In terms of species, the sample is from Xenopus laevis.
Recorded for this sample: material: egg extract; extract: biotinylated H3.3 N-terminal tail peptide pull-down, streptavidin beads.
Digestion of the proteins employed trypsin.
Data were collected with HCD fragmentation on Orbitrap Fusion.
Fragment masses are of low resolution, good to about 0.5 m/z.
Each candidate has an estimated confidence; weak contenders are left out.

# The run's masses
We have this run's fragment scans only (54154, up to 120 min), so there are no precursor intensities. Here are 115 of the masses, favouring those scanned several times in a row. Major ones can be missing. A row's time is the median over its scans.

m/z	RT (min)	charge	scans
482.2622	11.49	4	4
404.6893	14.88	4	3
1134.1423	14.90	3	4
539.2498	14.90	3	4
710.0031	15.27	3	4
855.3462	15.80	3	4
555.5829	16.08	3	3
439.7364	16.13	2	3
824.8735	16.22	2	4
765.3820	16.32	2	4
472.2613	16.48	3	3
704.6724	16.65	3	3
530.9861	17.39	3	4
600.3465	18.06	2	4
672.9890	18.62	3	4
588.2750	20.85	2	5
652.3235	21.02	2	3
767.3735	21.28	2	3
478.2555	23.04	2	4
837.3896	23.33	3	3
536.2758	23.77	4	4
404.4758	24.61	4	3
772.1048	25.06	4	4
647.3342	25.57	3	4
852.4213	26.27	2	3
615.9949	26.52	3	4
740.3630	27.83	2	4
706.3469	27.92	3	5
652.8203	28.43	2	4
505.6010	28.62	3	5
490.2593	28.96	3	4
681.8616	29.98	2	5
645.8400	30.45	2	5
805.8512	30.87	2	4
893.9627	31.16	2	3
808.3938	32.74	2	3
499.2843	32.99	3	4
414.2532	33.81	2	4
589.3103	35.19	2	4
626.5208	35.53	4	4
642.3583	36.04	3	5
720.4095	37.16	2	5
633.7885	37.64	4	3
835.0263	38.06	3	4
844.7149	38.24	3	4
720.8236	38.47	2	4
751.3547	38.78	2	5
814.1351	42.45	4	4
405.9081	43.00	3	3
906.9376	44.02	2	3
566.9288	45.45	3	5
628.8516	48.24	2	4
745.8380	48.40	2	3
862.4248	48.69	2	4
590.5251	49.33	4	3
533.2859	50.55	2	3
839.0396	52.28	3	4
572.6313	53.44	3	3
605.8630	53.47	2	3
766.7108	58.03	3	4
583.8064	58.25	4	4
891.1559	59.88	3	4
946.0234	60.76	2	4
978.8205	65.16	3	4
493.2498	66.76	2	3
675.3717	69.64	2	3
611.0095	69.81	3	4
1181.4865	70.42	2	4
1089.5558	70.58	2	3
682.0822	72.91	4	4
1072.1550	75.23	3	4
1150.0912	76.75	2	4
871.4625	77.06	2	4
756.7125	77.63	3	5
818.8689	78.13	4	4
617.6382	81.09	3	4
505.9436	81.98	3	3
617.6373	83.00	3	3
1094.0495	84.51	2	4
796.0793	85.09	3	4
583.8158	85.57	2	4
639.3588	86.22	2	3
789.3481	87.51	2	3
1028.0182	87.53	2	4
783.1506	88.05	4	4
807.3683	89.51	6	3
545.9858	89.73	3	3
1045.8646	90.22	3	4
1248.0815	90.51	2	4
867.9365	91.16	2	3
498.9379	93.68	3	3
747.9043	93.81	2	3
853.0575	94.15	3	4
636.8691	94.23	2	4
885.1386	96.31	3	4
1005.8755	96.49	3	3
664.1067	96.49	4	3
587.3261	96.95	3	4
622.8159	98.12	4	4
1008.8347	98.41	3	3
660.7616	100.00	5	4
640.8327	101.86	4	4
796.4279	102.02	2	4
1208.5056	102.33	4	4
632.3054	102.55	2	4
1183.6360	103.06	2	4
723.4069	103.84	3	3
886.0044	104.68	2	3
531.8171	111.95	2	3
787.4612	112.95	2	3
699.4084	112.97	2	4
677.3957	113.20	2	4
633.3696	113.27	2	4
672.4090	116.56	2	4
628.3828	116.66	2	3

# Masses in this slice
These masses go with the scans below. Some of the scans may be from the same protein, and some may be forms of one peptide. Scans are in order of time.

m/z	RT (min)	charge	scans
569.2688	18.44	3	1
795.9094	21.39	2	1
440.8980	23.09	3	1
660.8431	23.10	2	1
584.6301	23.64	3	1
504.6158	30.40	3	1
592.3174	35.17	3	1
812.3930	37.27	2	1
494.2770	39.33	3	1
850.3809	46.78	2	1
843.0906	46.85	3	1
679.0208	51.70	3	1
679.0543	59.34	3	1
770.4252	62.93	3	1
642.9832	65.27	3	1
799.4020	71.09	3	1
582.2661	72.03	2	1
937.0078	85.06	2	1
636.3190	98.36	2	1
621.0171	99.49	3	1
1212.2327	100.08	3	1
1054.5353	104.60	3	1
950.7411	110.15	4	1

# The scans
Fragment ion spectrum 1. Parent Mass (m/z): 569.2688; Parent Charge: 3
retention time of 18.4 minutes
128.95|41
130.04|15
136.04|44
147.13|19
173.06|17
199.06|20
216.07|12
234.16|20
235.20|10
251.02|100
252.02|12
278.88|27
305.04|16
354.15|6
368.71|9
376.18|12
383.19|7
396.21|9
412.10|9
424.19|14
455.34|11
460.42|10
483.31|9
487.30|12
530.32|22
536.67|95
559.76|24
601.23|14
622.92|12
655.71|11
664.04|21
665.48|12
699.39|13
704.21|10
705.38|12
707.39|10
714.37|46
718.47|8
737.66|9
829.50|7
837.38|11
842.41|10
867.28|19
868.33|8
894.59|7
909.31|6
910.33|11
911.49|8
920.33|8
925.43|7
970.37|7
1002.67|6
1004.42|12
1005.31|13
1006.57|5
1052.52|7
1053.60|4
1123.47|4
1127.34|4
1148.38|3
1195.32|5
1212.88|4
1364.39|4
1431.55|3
Hits:
1) DYTNAHHYLSQAASK: 99%
Source protein: Tetratricopeptide repeat protein 9C (XELAEV_18022193mg, A0A974D3U7)
Fragment ions:
- y1, 147.13
- y2, 234.16
- y3, 305.04
- y4, 376.18
- y7, 704.21
- y8, 867.28
- y9, 1004.42
- y12^2, 664.04
- y13^2, 714.37
- b2, 278.88
- y1-H2O, 128.95
- y2-H2O, 216.07
- y10-H2O, 1123.47
- y13-H2O^2, 705.38
- a2, 251.02
- imm. Y, 136.04
- y8 iso1, 868.33

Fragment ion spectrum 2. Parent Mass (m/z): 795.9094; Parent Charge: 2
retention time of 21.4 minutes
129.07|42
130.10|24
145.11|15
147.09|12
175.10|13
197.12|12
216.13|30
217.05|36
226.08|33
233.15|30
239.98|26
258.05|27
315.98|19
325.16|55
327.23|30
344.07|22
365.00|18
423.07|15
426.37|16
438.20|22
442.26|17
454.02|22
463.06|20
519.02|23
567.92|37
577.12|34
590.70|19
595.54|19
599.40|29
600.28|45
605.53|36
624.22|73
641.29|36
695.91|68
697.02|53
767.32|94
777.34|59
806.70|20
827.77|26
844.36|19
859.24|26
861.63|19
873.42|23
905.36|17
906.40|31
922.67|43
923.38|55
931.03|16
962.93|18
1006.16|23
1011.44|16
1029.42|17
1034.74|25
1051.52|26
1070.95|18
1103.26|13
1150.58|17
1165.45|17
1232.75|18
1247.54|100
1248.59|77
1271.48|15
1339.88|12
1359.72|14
Hits:
1) SQQPVQEPPPQEVK: 99%
Source protein: histone acetyltransferase (ep300.L, A0A8J0V2V6)
Fragment ions:
- y1, 147.09
- y5, 600.28
- y8, 923.38
- y9, 1051.52
- y10, 1150.58
- y11, 1247.54
- y11^2, 624.22
- b2, 216.13
- b3, 344.07
- y1-H2O, 129.07
- y7-NH3, 777.34
- y8-H2O, 905.36
- y8-NH3, 906.40
- b4-H2O, 423.07
- a3, 315.98
- y11 iso1, 1248.59

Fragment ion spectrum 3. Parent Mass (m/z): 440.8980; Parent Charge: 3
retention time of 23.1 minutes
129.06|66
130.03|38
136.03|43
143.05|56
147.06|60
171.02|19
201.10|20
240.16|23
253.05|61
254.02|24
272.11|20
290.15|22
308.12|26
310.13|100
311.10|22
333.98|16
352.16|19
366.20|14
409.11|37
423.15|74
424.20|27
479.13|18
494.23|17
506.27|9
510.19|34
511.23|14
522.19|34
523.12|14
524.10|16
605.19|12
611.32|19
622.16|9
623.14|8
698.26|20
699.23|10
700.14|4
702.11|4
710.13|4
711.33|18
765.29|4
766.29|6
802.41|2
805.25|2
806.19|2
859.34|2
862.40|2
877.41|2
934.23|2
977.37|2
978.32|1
Hits:
1) GLHDVTSTTVYK: 99%
Source protein: Tumor protein D52 (XELAEV_18033823mg, A0A974HER5)
Fragment ions:
- y1, 147.06
- y2, 310.13
- y3, 409.11
- y4, 510.19
- y5, 611.32
- y6, 698.26
- b2, 171.02
- b3, 308.12
- b4, 423.15
- b5, 522.19
- b10^2, 506.27
- y1-H2O, 129.06
- b3-H2O, 290.15
- a2, 143.05
- a5, 494.23
- imm. Y, 136.03
- b4 iso1, 424.20
- y4 iso1, 511.23
- b5 iso1, 523.12
- y6 iso1, 699.23

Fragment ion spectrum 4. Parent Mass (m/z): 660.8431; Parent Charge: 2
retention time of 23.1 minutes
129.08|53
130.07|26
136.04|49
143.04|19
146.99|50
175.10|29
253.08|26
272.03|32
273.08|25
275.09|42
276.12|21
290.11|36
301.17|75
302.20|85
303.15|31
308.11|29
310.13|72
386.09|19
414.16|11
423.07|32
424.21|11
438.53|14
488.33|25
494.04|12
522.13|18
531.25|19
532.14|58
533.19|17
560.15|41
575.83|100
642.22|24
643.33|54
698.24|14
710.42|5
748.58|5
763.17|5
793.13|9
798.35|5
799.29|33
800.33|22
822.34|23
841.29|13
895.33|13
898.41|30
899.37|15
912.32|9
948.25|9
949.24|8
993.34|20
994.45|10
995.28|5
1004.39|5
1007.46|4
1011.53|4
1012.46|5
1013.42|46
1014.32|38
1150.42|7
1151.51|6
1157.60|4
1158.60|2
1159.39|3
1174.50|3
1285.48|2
Same neutral mass as scan 3, at another charge and at about the same time. Shared peaks include scan 3's b3, b4, b5, y1, y2 and y6.
Hits:
1) GLHDVTSTTVYK: 99%
Source protein: Tumor protein D52 (XELAEV_18033823mg, A0A974HER5)
Fragment ions:
- y1, 146.99
- y2, 310.13
- y6, 698.24
- y7, 799.29
- y8, 898.41
- y9, 1013.42
- y10, 1150.42
- y10^2, 575.83
- b3, 308.11
- b4, 423.07
- b5, 522.13
- b7, 710.42
- b9, 912.32
- b10, 1011.53
- b11, 1174.50
- y1-H2O, 129.08
- b3-H2O, 290.11
- b10-H2O, 993.34
- a2, 143.04
- imm. Y, 136.04
- b4 iso1, 424.21
- y7 iso1, 800.33
- y8 iso1, 899.37
- b10-H2O iso1, 994.45
- y10 iso1, 1151.51

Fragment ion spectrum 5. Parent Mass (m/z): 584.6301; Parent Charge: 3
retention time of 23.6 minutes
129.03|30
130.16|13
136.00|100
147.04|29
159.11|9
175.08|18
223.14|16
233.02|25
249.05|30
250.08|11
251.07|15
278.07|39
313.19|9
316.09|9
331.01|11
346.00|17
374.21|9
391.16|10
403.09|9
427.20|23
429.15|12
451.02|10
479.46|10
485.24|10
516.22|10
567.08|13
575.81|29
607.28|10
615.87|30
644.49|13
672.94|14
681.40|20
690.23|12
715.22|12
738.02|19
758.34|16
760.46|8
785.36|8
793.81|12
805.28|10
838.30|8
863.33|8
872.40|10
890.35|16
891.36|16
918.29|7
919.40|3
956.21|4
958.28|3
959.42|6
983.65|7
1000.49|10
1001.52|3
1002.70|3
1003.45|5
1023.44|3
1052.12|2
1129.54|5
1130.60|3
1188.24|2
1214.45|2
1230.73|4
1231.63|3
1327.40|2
Hits:
1) YNLMTEQNNGAIQKK: 99%
Source protein: Serine/threonine-protein kinase PRP4 homolog (prp4k.L, A0A974HG66)
Fragment ions:
- y1, 147.04
- y3, 403.09
- y4, 516.22
- y6, 644.49
- y7, 758.34
- y8, 872.40
- y9, 1000.49
- y10, 1129.54
- y11, 1230.73
- y11^2, 615.87
- y12^2, 681.40
- y13^2, 738.02
- b2, 278.07
- b3, 391.16
- y1-H2O, 129.03
- b3-NH3, 374.21
- imm. Y, 136.00
- y9 iso1, 1001.52
- y10 iso1, 1130.60
- y11 iso1, 1231.63

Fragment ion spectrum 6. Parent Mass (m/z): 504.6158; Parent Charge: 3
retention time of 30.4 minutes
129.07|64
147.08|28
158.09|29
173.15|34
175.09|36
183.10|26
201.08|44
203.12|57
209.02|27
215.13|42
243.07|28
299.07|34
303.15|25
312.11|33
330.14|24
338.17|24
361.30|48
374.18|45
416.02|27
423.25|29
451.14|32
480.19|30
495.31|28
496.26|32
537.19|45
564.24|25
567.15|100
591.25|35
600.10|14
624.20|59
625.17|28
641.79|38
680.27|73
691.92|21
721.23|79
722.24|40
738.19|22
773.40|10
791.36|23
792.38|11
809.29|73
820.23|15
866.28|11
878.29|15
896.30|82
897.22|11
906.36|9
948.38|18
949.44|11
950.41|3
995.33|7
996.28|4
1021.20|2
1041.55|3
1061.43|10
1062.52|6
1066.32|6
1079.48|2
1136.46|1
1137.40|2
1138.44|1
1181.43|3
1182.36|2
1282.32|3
Hits:
1) LEAHIKVPSYAAGR: 99%
Source protein: Insulin-like growth factor 2 mRNA-binding protein 3-B (igf2bp3-b, O57526)
Fragment ions:
- y1, 175.09
- y3, 303.15
- y4, 374.18
- y5, 537.19
- y6, 624.20
- y7, 721.23
- y7^2, 361.30
- y8, 820.23
- y9, 948.38
- y10, 1061.43
- y11^2, 600.10
- b2, 243.07
- b4, 451.14
- b5, 564.24
- b7, 791.36
- b7-H2O, 773.40
- a2, 215.13
- y1-NH3 or b3^2, 158.09
- y6 iso1, 625.17
- y7 iso1, 722.24
- b7 iso1, 792.38
- y9 iso1, 949.44
- y10 iso1, 1062.52

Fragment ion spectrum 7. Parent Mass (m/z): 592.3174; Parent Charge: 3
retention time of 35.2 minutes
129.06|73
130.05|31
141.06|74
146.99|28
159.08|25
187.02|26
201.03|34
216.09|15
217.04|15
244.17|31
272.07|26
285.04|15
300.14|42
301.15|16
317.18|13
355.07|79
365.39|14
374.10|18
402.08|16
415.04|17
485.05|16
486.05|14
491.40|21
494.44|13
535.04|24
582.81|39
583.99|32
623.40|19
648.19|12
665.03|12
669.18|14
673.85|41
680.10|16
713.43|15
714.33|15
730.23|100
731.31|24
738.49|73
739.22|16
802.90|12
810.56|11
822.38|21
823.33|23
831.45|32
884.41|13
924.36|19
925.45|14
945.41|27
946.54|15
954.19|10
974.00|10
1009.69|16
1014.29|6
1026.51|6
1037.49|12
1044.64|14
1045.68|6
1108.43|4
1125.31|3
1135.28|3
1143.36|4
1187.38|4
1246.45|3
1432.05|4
Hits:
1) LWETSNVSKPSATNLK: 99%
Source protein: Apoptotic protease-activating factor 1 (apaf1.L, Q6GNU6)
Fragment ions:
- y1, 146.99
- y3, 374.10
- y6^2, 317.18
- y7, 730.23
- y9, 945.41
- y10, 1044.64
- y12^2, 623.40
- y13^2, 673.85
- y14^2, 738.49
- y15^2, 831.45
- b2, 300.14
- y1-H2O, 129.06
- y10-H2O, 1026.51
- y15-H2O^2, 822.38
- b10-NH3, 1125.31
- a2, 272.07
- imm. W, 159.08
- y9 iso1, 946.54
- y10 iso1, 1045.68

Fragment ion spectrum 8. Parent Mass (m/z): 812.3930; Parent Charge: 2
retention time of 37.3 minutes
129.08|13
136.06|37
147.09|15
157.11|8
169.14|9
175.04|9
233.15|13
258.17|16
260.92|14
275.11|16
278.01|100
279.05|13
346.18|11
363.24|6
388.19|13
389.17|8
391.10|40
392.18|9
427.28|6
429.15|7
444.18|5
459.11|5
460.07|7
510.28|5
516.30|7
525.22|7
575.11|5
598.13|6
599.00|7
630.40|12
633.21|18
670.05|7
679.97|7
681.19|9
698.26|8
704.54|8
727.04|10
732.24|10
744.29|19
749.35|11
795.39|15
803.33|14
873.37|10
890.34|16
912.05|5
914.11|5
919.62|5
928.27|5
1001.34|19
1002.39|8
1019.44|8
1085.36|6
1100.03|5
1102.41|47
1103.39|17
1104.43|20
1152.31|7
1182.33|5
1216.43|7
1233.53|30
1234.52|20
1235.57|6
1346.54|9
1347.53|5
Compared with scan 5, this peptide measures about 128.10 Da lighter. Shared peaks include that scan's b2, b3 and y1. Moved by the same mass: that scan's y3 to 275.11 (y2 here), y4 to 388.19 (y3 here), y6 to 516.30 (y5 here), y7 to 630.40 (y6 here), y8 to 744.29 (y7 here).
Hits:
1) YNLMTEQNNGAIQK: 99%
Source protein: Serine/threonine-protein kinase PRP4 homolog (prp4k.L, A0A974HG66)
Fragment ions:
- y1, 147.09
- y2, 275.11
- y3, 388.19
- y4, 459.11
- y5, 516.30
- y6, 630.40
- y7, 744.29
- y9, 1001.34
- y10, 1102.41
- y11, 1233.53
- y12, 1346.54
- b2, 278.01
- b3, 391.10
- y1-H2O, 129.08
- y10-NH3, 1085.36
- y11-NH3, 1216.43
- b2-NH3, 260.92
- a3, 363.24
- prec-H2O^2, 803.33
- b3 iso1, 392.18
- y9 iso1, 1002.39
- y10 iso1, 1103.39
- y11 iso1, 1234.52
- y12 iso1, 1347.53

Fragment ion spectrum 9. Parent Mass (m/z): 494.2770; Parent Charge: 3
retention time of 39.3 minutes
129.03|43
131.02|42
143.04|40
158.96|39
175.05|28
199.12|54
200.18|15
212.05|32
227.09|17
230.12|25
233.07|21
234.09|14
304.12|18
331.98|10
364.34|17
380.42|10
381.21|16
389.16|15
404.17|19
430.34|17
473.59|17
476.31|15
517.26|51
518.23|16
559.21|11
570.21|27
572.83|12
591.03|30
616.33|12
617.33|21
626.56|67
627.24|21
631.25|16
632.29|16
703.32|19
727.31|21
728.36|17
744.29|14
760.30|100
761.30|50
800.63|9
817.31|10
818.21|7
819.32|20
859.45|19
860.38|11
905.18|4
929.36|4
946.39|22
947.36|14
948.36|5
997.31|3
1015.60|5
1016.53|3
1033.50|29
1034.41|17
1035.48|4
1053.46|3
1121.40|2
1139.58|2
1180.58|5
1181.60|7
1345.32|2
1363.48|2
Hits:
1) ASAAFSSVGSVITRK: 99%
Source protein: Tumor protein D52 (XELAEV_18033823mg, A0A974HER5)
Fragment ions:
- y3, 404.17
- y4, 517.26
- y5, 616.33
- y6, 703.32
- y7, 760.30
- y8, 859.45
- y8^2, 430.34
- y10, 1033.50
- y11, 1180.58
- y11^2, 591.03
- y12^2, 626.56
- b2, 158.96
- b3, 230.12
- y1-H2O, 129.03
- y9-NH3, 929.36
- y10-H2O, 1015.60
- y12-H2O^2, 617.33
- b3-H2O, 212.05
- a2, 131.02
- y9^2 or b11-H2O^2, 473.59
- y9 or b11-H2O, 946.39
- y4 iso1, 518.23
- y7 iso1, 761.30
- y8 iso1, 860.38
- y10 iso1, 1034.41

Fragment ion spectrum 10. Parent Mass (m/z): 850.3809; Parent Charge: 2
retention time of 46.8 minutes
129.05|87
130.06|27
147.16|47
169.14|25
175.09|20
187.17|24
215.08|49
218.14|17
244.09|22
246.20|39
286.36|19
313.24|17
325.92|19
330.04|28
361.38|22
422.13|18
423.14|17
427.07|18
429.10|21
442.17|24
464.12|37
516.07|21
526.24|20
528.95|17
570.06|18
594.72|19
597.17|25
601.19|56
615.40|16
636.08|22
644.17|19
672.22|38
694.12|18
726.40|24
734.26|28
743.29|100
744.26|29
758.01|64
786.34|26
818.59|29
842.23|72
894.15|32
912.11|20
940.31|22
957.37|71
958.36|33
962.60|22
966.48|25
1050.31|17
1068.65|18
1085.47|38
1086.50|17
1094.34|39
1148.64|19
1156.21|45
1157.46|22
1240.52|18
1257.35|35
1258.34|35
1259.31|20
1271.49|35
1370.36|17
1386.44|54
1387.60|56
Hits:
1) VDVDDAQDVAAHCDVK: 99%
Source protein: MGC80314 protein (XB5909790.S, Q6GQ64)
Fragment ions:
- y1, 147.16
- y2, 246.20
- y4, 464.12
- y5, 601.19
- y6, 672.22
- y8, 842.23
- y8^2, 422.13
- y9, 957.37
- y10, 1085.47
- y12, 1271.49
- y13, 1386.44
- b2, 215.08
- b4, 429.10
- y1-H2O, 129.05
- y14-H2O^2, 734.26
- b5-H2O, 526.24
- b6-H2O, 597.17
- a2, 187.17
- a5, 516.07
- y7 or b7, 743.29
- b9-NH3 or y9-NH3, 940.31
- y9 iso1, 958.36
- y10 iso1, 1086.50
- y13 iso1, 1387.60

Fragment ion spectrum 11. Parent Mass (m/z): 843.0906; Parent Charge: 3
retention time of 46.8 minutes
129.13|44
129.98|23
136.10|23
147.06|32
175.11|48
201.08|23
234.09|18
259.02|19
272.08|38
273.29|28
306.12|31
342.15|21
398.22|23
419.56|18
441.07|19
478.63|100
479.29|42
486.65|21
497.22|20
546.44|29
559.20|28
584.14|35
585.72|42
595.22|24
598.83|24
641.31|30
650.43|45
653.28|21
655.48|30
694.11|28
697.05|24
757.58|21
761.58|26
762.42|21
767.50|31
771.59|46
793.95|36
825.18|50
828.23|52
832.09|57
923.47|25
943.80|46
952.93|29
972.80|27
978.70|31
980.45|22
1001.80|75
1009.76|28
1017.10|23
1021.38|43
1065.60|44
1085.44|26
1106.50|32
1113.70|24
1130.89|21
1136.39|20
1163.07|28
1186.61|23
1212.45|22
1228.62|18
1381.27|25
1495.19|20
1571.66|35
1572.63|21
Hits:
1) LQRQDEVFPDEVDTPRDQIAR: 99%
Source protein: Pre-rRNA-processing protein TSR1 homolog (tsr1, Q5XGY1)
Fragment ions:
- y1, 175.11
- y10^2, 585.72
- y11^2, 650.43
- y16^2, 943.80
- y17^2, 1001.80
- y18^2, 1065.60
- b3, 398.22
- b5, 641.31
- b9, 1113.70
- b10, 1228.62
- b13, 1571.66
- b17^2, 1021.38
- b19^3, 761.58
- y3-NH3, 342.15
- b18^2 or a9, 1085.44
- b13 iso1, 1572.63

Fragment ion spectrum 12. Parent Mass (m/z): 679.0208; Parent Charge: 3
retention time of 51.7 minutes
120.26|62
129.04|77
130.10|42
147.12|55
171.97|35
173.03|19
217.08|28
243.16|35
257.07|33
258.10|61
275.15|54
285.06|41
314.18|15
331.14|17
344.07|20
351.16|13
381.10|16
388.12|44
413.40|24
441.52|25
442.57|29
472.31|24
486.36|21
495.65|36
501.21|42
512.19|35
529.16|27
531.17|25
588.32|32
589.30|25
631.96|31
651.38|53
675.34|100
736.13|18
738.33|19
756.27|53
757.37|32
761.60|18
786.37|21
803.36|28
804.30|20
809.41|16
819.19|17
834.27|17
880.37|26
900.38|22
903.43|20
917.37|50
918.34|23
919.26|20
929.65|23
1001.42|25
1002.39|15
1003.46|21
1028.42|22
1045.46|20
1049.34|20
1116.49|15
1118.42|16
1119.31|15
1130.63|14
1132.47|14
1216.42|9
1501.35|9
Hits:
1) NGIKVDEFSGANQSSLIQK: 99%
Source protein: MGC80314 protein (XB5909790.S, Q6GQ64)
Fragment ions:
- y1, 147.12
- y2, 275.15
- y3, 388.12
- y4, 501.21
- y5, 588.32
- y6, 675.34
- y7, 803.36
- y8, 917.37
- y10, 1045.46
- y11, 1132.47
- b2, 171.97
- b3, 285.06
- b5, 512.19
- b6^2, 314.18
- b7, 756.27
- b8, 903.43
- b9^2, 495.65
- b11, 1118.42
- y1-H2O, 129.04
- y7-NH3, 786.37
- y8-NH3, 900.38
- y10-NH3, 1028.42
- b7-H2O, 738.33
- a3 or y2-H2O, 257.07
- b7 iso1, 757.37
- y8 iso1, 918.34

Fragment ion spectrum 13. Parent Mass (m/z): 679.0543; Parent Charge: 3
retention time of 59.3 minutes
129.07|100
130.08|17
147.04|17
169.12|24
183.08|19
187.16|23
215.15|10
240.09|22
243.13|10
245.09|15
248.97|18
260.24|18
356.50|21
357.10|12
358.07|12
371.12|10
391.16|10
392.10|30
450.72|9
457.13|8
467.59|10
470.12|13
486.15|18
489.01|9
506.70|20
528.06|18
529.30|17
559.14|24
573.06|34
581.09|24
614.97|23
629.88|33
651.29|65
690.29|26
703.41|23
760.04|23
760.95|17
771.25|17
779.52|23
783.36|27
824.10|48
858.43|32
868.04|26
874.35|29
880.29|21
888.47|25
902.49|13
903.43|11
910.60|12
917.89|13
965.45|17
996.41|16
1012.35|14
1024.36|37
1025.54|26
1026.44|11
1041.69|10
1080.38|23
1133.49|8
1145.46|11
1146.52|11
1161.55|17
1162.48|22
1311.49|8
Hits:
1) RISINQALQHPFIQEKI: 99%
Source protein: Serine/threonine-protein kinase PRP4 homolog (prp4k.L, A0A974HG66)
Fragment ions:
- y2, 260.24
- y7, 874.35
- b3, 357.10
- b4, 470.12
- b6^2, 356.50
- b7^2, 392.10
- b9, 1024.36
- b10, 1161.55
- b10^2, 581.09
- b11^2, 629.88
- b12^2, 703.41
- b13^2, 760.04
- b14^2, 824.10
- b15^2, 888.47
- y2-NH3, 243.13
- y3-H2O, 371.12
- a1, 129.07
- b7 or y13^2, 783.36
- b9 iso1, 1025.54

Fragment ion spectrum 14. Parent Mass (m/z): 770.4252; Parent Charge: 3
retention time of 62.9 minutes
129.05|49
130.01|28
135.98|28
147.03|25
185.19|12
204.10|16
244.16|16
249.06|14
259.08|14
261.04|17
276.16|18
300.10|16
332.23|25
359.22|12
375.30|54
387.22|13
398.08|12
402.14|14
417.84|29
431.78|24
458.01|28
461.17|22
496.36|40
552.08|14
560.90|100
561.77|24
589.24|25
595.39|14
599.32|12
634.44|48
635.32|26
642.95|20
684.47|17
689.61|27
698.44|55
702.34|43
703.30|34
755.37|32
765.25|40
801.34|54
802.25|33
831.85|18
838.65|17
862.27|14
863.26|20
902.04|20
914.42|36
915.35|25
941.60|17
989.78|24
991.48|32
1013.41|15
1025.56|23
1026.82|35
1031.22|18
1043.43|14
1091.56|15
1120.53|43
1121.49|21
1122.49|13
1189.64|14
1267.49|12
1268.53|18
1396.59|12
Hits:
1) VRHIENLEEFQLVLKEAGGK: 99%
Source protein: MGC80314 protein (XB5909790.S, Q6GQ64)
Fragment ions:
- y1, 147.03
- y2, 204.10
- y3, 261.04
- y4, 332.23
- y5, 461.17
- y6, 589.24
- y7, 702.34
- y8, 801.34
- y9, 914.42
- y9^2, 458.01
- y11, 1189.64
- y11^2, 595.39
- b6^2, 375.30
- b7^2, 431.78
- b8, 991.48
- b8^2, 496.36
- b9, 1120.53
- b9^2, 560.90
- b10, 1267.49
- b10^2, 634.44
- b11^2, 698.44
- b12^2, 755.37
- b16^2, 989.78
- y1-H2O or b2^2, 129.05
- y8 iso1, 802.25
- y9 iso1, 915.35
- b9 iso1, 1121.49

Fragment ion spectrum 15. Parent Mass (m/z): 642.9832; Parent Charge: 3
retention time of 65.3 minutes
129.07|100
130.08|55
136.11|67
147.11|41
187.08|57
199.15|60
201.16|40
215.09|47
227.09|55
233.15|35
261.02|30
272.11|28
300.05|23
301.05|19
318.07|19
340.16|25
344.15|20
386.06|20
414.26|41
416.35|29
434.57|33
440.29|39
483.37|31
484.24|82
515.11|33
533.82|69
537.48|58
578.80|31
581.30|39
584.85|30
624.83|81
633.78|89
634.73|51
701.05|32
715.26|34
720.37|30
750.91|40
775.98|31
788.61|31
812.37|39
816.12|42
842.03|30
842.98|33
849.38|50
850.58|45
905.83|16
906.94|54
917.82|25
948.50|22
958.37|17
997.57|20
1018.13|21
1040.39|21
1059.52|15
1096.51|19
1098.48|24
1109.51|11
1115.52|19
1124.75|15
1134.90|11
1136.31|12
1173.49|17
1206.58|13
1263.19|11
Hits: unknown

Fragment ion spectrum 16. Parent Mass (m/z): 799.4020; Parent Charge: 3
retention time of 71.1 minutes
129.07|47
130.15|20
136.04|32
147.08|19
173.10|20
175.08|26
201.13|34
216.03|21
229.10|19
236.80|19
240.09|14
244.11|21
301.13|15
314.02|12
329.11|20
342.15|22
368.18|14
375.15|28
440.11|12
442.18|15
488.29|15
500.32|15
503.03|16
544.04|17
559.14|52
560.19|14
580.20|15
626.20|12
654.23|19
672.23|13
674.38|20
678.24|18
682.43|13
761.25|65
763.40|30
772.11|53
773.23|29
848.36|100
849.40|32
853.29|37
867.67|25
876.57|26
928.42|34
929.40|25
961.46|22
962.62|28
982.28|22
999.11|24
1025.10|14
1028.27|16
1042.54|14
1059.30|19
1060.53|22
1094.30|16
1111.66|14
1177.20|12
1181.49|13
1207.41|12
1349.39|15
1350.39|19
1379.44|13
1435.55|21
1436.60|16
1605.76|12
Hits:
1) LDIIQAHPDSSEEISSDAITVR: 99%
Source protein: Vacuolar protein sorting-associated protein 41 homolog (LOC108710334, A0A8J1MMN0)
Fragment ions:
- y1, 175.08
- y3, 375.15
- y4, 488.29
- y5, 559.14
- y6, 674.38
- y7, 761.25
- y8, 848.36
- y9, 961.46
- y15, 1605.76
- y19^2, 1028.27
- b2, 229.10
- b3, 342.15
- b13, 1435.55
- b21^2, 1111.66
- y18-H2O^2, 962.62
- b11-H2O^2, 580.20
- a2, 201.13
- a7, 763.40
- b16-H2O^2 or b16-NH3^2, 853.29
- y5 iso1, 560.19
- y8 iso1, 849.40
- b13 iso1, 1436.60

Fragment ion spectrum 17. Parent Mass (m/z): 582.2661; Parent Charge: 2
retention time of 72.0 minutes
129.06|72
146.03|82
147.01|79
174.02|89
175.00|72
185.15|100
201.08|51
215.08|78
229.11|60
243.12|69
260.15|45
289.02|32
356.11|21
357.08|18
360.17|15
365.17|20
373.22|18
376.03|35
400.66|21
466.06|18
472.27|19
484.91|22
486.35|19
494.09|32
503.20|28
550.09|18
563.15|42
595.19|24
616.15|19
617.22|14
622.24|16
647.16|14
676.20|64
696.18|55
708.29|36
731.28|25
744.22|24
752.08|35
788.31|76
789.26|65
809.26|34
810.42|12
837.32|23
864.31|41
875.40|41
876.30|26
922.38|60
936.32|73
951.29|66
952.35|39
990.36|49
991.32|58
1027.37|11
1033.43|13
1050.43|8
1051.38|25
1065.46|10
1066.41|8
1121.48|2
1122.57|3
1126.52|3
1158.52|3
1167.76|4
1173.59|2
Hits:
1) (+42.01)-MDSGDQDLLK: 99%
Source protein: a variant or close relative of Tumor protein D52 (XELAEV_18033823mg, A0A974HER5)
Fragment ions:
- y2, 260.15
- y3, 373.22
- y6, 731.28
- y7, 788.31
- y8, 875.40
- y9, 990.36
- b1, 174.02
- b2, 289.02
- b3, 376.03
- b6, 676.20
- y1-H2O, 129.06
- a1, 146.03
- y8 iso1, 876.30

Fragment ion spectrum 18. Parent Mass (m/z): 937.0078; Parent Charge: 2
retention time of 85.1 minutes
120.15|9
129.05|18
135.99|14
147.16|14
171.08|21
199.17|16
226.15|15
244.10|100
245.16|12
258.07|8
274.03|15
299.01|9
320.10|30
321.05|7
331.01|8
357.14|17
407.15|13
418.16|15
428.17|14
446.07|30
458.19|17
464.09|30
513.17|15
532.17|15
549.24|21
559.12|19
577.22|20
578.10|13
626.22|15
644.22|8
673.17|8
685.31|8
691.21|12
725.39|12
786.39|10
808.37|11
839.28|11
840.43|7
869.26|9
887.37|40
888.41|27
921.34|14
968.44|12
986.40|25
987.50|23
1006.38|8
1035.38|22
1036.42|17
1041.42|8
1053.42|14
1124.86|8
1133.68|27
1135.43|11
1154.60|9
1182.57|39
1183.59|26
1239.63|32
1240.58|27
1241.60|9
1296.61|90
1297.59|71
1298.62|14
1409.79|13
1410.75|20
Hits:
1) GSFGDIGGPVVTTQVTIPK: 99%
Source protein: Heterogeneous nuclear ribonucleoprotein K (hnrnpk.S, Q7ZXK8)
Fragment ions:
- y1, 147.16
- y2, 244.10
- y3, 357.14
- y4, 458.19
- y6, 685.31
- y7, 786.39
- y11, 1182.57
- y12, 1239.63
- y13, 1296.61
- y14, 1409.79
- b5, 464.09
- b6, 577.22
- b8, 691.21
- y1-H2O, 129.05
- y2-H2O, 226.15
- b3-H2O, 274.03
- b4-H2O, 331.01
- b5-H2O, 446.07
- b6-H2O, 559.12
- b8-H2O, 673.17
- a6, 549.24
- b10 or y8, 887.37
- y9-H2O or b11-H2O, 968.44
- b11 or y9, 986.40
- y11 iso1, 1183.59
- y12 iso1, 1240.58
- y13 iso1, 1297.59

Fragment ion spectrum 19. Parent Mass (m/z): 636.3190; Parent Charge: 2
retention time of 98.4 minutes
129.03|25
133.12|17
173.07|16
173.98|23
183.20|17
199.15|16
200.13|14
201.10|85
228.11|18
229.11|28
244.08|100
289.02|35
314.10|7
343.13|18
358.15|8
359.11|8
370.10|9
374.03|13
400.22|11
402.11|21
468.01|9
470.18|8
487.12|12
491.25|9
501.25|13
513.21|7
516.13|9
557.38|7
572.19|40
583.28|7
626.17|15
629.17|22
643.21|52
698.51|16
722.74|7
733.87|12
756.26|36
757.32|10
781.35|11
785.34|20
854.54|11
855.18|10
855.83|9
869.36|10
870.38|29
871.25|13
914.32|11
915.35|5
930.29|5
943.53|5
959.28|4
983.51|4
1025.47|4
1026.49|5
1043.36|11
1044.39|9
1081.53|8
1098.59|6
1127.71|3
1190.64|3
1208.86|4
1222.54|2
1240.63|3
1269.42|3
Hits:
1) (+42.01)-MDLNLAAAADPK: 99%
Source protein: Immortalization up-regulated protein-like (c8h19orf33.L, A0A8J0TBG6)
Fragment ions:
- y2, 244.08
- y3, 359.11
- y5, 501.25
- y6, 572.19
- y7, 643.21
- y8, 756.26
- y9, 870.38
- y10, 983.51
- y11, 1098.59
- b1, 173.98
- b2, 289.02
- b3, 402.11
- b4, 516.13
- b5, 629.17
- y1-H2O, 129.03
- y7-NH3, 626.17
- y11-NH3, 1081.53
- a3, 374.03
- y8 iso1, 757.32
- y9 iso1, 871.25

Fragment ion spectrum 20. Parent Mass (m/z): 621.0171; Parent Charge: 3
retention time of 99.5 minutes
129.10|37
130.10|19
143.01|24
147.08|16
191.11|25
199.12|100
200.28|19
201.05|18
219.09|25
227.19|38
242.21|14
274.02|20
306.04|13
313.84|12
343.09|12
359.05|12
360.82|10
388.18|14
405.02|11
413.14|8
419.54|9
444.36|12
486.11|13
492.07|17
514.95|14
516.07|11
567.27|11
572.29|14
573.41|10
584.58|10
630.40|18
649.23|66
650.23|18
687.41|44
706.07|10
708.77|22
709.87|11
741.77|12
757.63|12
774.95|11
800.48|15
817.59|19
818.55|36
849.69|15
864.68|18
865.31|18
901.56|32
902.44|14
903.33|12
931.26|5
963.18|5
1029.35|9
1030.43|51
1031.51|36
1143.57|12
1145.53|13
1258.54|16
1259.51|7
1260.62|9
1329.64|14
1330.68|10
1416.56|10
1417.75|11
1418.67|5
Hits:
1) ILSMSADIETIGEILKK: 99%
Source protein: Heterogeneous nuclear ribonucleoprotein K (hnrnpk.S, Q7ZXK8)
Fragment ions:
- y1, 147.08
- y3, 388.18
- y5, 630.40
- y6, 687.41
- y7, 800.48
- y8, 901.56
- y9, 1030.43
- y10, 1143.57
- y10^2, 572.29
- y12, 1329.64
- y13^2, 708.77
- b2, 227.19
- y1-H2O, 129.10
- a2, 199.12
- y8 iso1, 902.44
- y9 iso1, 1031.51
- y12 iso1, 1330.68

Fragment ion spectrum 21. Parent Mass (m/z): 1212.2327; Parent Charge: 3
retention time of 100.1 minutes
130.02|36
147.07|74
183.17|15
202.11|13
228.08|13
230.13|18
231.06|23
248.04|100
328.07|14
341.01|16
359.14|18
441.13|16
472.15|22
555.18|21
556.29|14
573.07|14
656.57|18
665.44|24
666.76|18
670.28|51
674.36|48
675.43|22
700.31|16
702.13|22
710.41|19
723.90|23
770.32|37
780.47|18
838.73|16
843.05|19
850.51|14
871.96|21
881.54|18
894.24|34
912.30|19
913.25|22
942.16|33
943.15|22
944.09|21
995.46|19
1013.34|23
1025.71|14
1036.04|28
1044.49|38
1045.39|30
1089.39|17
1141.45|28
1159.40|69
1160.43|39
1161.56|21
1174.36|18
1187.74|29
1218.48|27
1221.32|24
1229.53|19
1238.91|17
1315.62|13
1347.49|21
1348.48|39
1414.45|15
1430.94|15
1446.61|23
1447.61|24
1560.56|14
Hits:
1) VGGNRQSAGDFEEVLNSAANASATEPLTENDLETQ: 90%
Source protein: a variant or close relative of Tumor protein D52 (XELAEV_18033823mg, A0A974HER5)
Fragment ions:
- y1, 147.07
- y2, 248.04
- y10, 1159.40
- b4, 328.07
- b8, 770.32
- b11, 1089.39
- b12, 1218.48
- b13, 1347.49
- b13^2, 674.36
- b14, 1446.61
- b14^2, 723.90
- b15^2, 780.47
- b21^2, 1044.49
- b24^2, 1174.36
- b25^2, 1238.91
- y1-NH3, 130.02
- y2-H2O, 230.13
- y2-NH3, 231.06
- y3-H2O, 359.14
- y10-H2O, 1141.45
- b17-H2O^2, 871.96
- b25-H2O^2, 1229.53
- y4-H2O or b10^2, 472.15
- y10 iso1, 1160.43
- b14 iso1, 1447.61

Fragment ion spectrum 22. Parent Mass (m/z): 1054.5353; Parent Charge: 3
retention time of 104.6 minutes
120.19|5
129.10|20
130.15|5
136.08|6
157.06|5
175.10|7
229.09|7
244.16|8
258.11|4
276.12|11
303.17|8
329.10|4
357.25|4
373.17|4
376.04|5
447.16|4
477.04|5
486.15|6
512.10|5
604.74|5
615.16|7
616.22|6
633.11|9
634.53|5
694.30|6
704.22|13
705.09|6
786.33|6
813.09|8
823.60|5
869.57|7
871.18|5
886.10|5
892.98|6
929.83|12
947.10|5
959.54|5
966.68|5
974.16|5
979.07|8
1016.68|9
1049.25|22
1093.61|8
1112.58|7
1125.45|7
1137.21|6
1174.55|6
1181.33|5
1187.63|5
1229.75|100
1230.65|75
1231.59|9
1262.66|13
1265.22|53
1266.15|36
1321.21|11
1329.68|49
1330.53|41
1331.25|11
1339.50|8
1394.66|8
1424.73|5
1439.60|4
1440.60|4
Hits:
1) (+42.01)-ADFKEAPLSSRPLGLNPTEYFGLSPEQR: 90%
Source protein: NADH dehydrogenase [ubiquinone] 1 beta subcomplex subunit 4 (ndufb4.S, A0A8J1MBX7)
Fragment ions:
- y1, 175.10
- y2, 303.17
- y7, 786.33
- y17^2, 959.54
- y21^2, 1181.33
- y22^2, 1229.75
- y23^2, 1265.22
- y24^2, 1329.68
- y25^3, 929.83
- y27^3, 1016.68
- b2, 229.09
- b3, 376.04
- b5, 633.11
- b6, 704.22
- b15^2, 813.09
- y1-H2O, 157.06
- y4-NH3, 512.10
- b4-H2O, 486.15
- b5-H2O, 615.16
- imm. F, 120.19
- imm. Y, 136.08
- b6 iso1, 705.09

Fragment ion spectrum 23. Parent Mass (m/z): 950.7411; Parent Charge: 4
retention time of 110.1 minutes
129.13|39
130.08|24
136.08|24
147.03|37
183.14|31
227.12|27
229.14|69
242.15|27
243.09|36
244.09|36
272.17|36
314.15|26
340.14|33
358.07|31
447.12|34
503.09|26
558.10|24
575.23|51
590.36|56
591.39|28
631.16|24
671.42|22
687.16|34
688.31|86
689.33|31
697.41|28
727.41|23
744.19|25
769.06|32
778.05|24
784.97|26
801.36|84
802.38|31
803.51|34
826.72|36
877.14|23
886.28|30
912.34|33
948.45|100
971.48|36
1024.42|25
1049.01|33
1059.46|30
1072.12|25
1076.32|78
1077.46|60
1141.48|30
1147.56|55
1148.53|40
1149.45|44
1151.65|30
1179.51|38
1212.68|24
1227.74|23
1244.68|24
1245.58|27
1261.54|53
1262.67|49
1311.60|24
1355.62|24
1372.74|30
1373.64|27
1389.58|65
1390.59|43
Hits:
1) IDEPLEGSDDRIITITGTQDQIQNAQFLLQNSVK: 99%
Source protein: Heterogeneous nuclear ribonucleoprotein K (hnrnpk.S, Q7ZXK8)
Fragment ions:
- y1, 147.03
- y4, 447.12
- y5, 575.23
- y6, 688.31
- y7, 801.36
- y8, 948.45
- y10, 1147.56
- y11, 1261.54
- y11^2, 631.16
- y12, 1389.58
- b3, 358.07
- b13^2, 727.41
- b14^2, 778.05
- b21^2, 1149.45
- y5-NH3, 558.10
- y6 iso1, 689.33
- y7 iso1, 802.38
- y10 iso1, 1148.53
- y11 iso1, 1262.67
- y12 iso1, 1390.59

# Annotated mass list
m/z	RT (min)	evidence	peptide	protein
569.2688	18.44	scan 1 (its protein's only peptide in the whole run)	DYTNAHHYLSQAASK	Tetratricopeptide repeat protein 9C (A0A974D3U7) (rests on one peptide)
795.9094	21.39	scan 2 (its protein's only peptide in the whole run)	SQQPVQEPPPQEVK	ep300.L (rests on one peptide)
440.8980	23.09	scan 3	GLHDVTSTTVYK	Tumor protein D52 (A0A974HER5)
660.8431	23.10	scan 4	GLHDVTSTTVYK	Tumor protein D52 (A0A974HER5)
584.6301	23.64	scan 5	YNLMTEQNNGAIQKK	prp4k.L
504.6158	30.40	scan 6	LEAHIKVPSYAAGR	igf2bp3-b
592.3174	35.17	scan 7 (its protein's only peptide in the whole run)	LWETSNVSKPSATNLK	apaf1.L (rests on one peptide)
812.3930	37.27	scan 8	YNLMTEQNNGAIQK	prp4k.L
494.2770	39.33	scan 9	ASAAFSSVGSVITRK	Tumor protein D52 (A0A974HER5)
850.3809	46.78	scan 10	VDVDDAQDVAAHCDVK	MGC80314 protein (Q6GQ64)
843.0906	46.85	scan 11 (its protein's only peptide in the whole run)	LQRQDEVFPDEVDTPRDQIAR	tsr1 (rests on one peptide)
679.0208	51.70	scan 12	NGIKVDEFSGANQSSLIQK	MGC80314 protein (Q6GQ64)
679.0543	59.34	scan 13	RISINQALQHPFIQEKI	prp4k.L
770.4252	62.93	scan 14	VRHIENLEEFQLVLKEAGGK	MGC80314 protein (Q6GQ64)
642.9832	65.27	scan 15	unassigned	-
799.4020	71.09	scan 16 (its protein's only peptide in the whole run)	LDIIQAHPDSSEEISSDAITVR	Vacuolar protein sorting-associated protein 41 homolog (A0A8J1MMN0) (rests on one peptide)
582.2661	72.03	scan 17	(+42.01)-MDSGDQDLLK	a variant or close relative of Tumor protein D52 (A0A974HER5)
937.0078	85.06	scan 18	GSFGDIGGPVVTTQVTIPK	hnrnpk.S
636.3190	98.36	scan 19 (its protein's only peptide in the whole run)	(+42.01)-MDLNLAAAADPK	c8h19orf33.L (rests on one peptide)
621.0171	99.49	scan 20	ILSMSADIETIGEILKK	hnrnpk.S
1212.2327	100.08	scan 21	VGGNRQSAGDFEEVLNSAANASATEPLTENDLETQ	a variant or close relative of Tumor protein D52 (A0A974HER5)
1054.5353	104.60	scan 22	(+42.01)-ADFKEAPLSSRPLGLNPTEYFGLSPEQR	ndufb4.S
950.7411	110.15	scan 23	IDEPLEGSDDRIITITGTQDQIQNAQFLLQNSVK	hnrnpk.S

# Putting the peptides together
- Scans 3, 4, 9, 17 and 21: 4 peptides of Tumor protein D52 (XELAEV_18033823mg, A0A974HER5) or of its close relatives.
- Scans 5, 8 and 13: 3 peptides of Serine/threonine-protein kinase PRP4 homolog (prp4k.L, A0A974HG66). These scans cover residues 595-609 and 974-990 of its 990 residues.
- Scans 10, 12 and 14: 3 peptides of MGC80314 protein (XB5909790.S, Q6GQ64). These scans cover residues 2-21, 57-72 and 82-100 of its 105 residues.
- Scans 18, 20 and 23: 3 peptides of Heterogeneous nuclear ribonucleoprotein K (hnrnpk.S, Q7ZXK8). These scans cover residues 84-100, 311-329 and 356-389 of its 399 residues.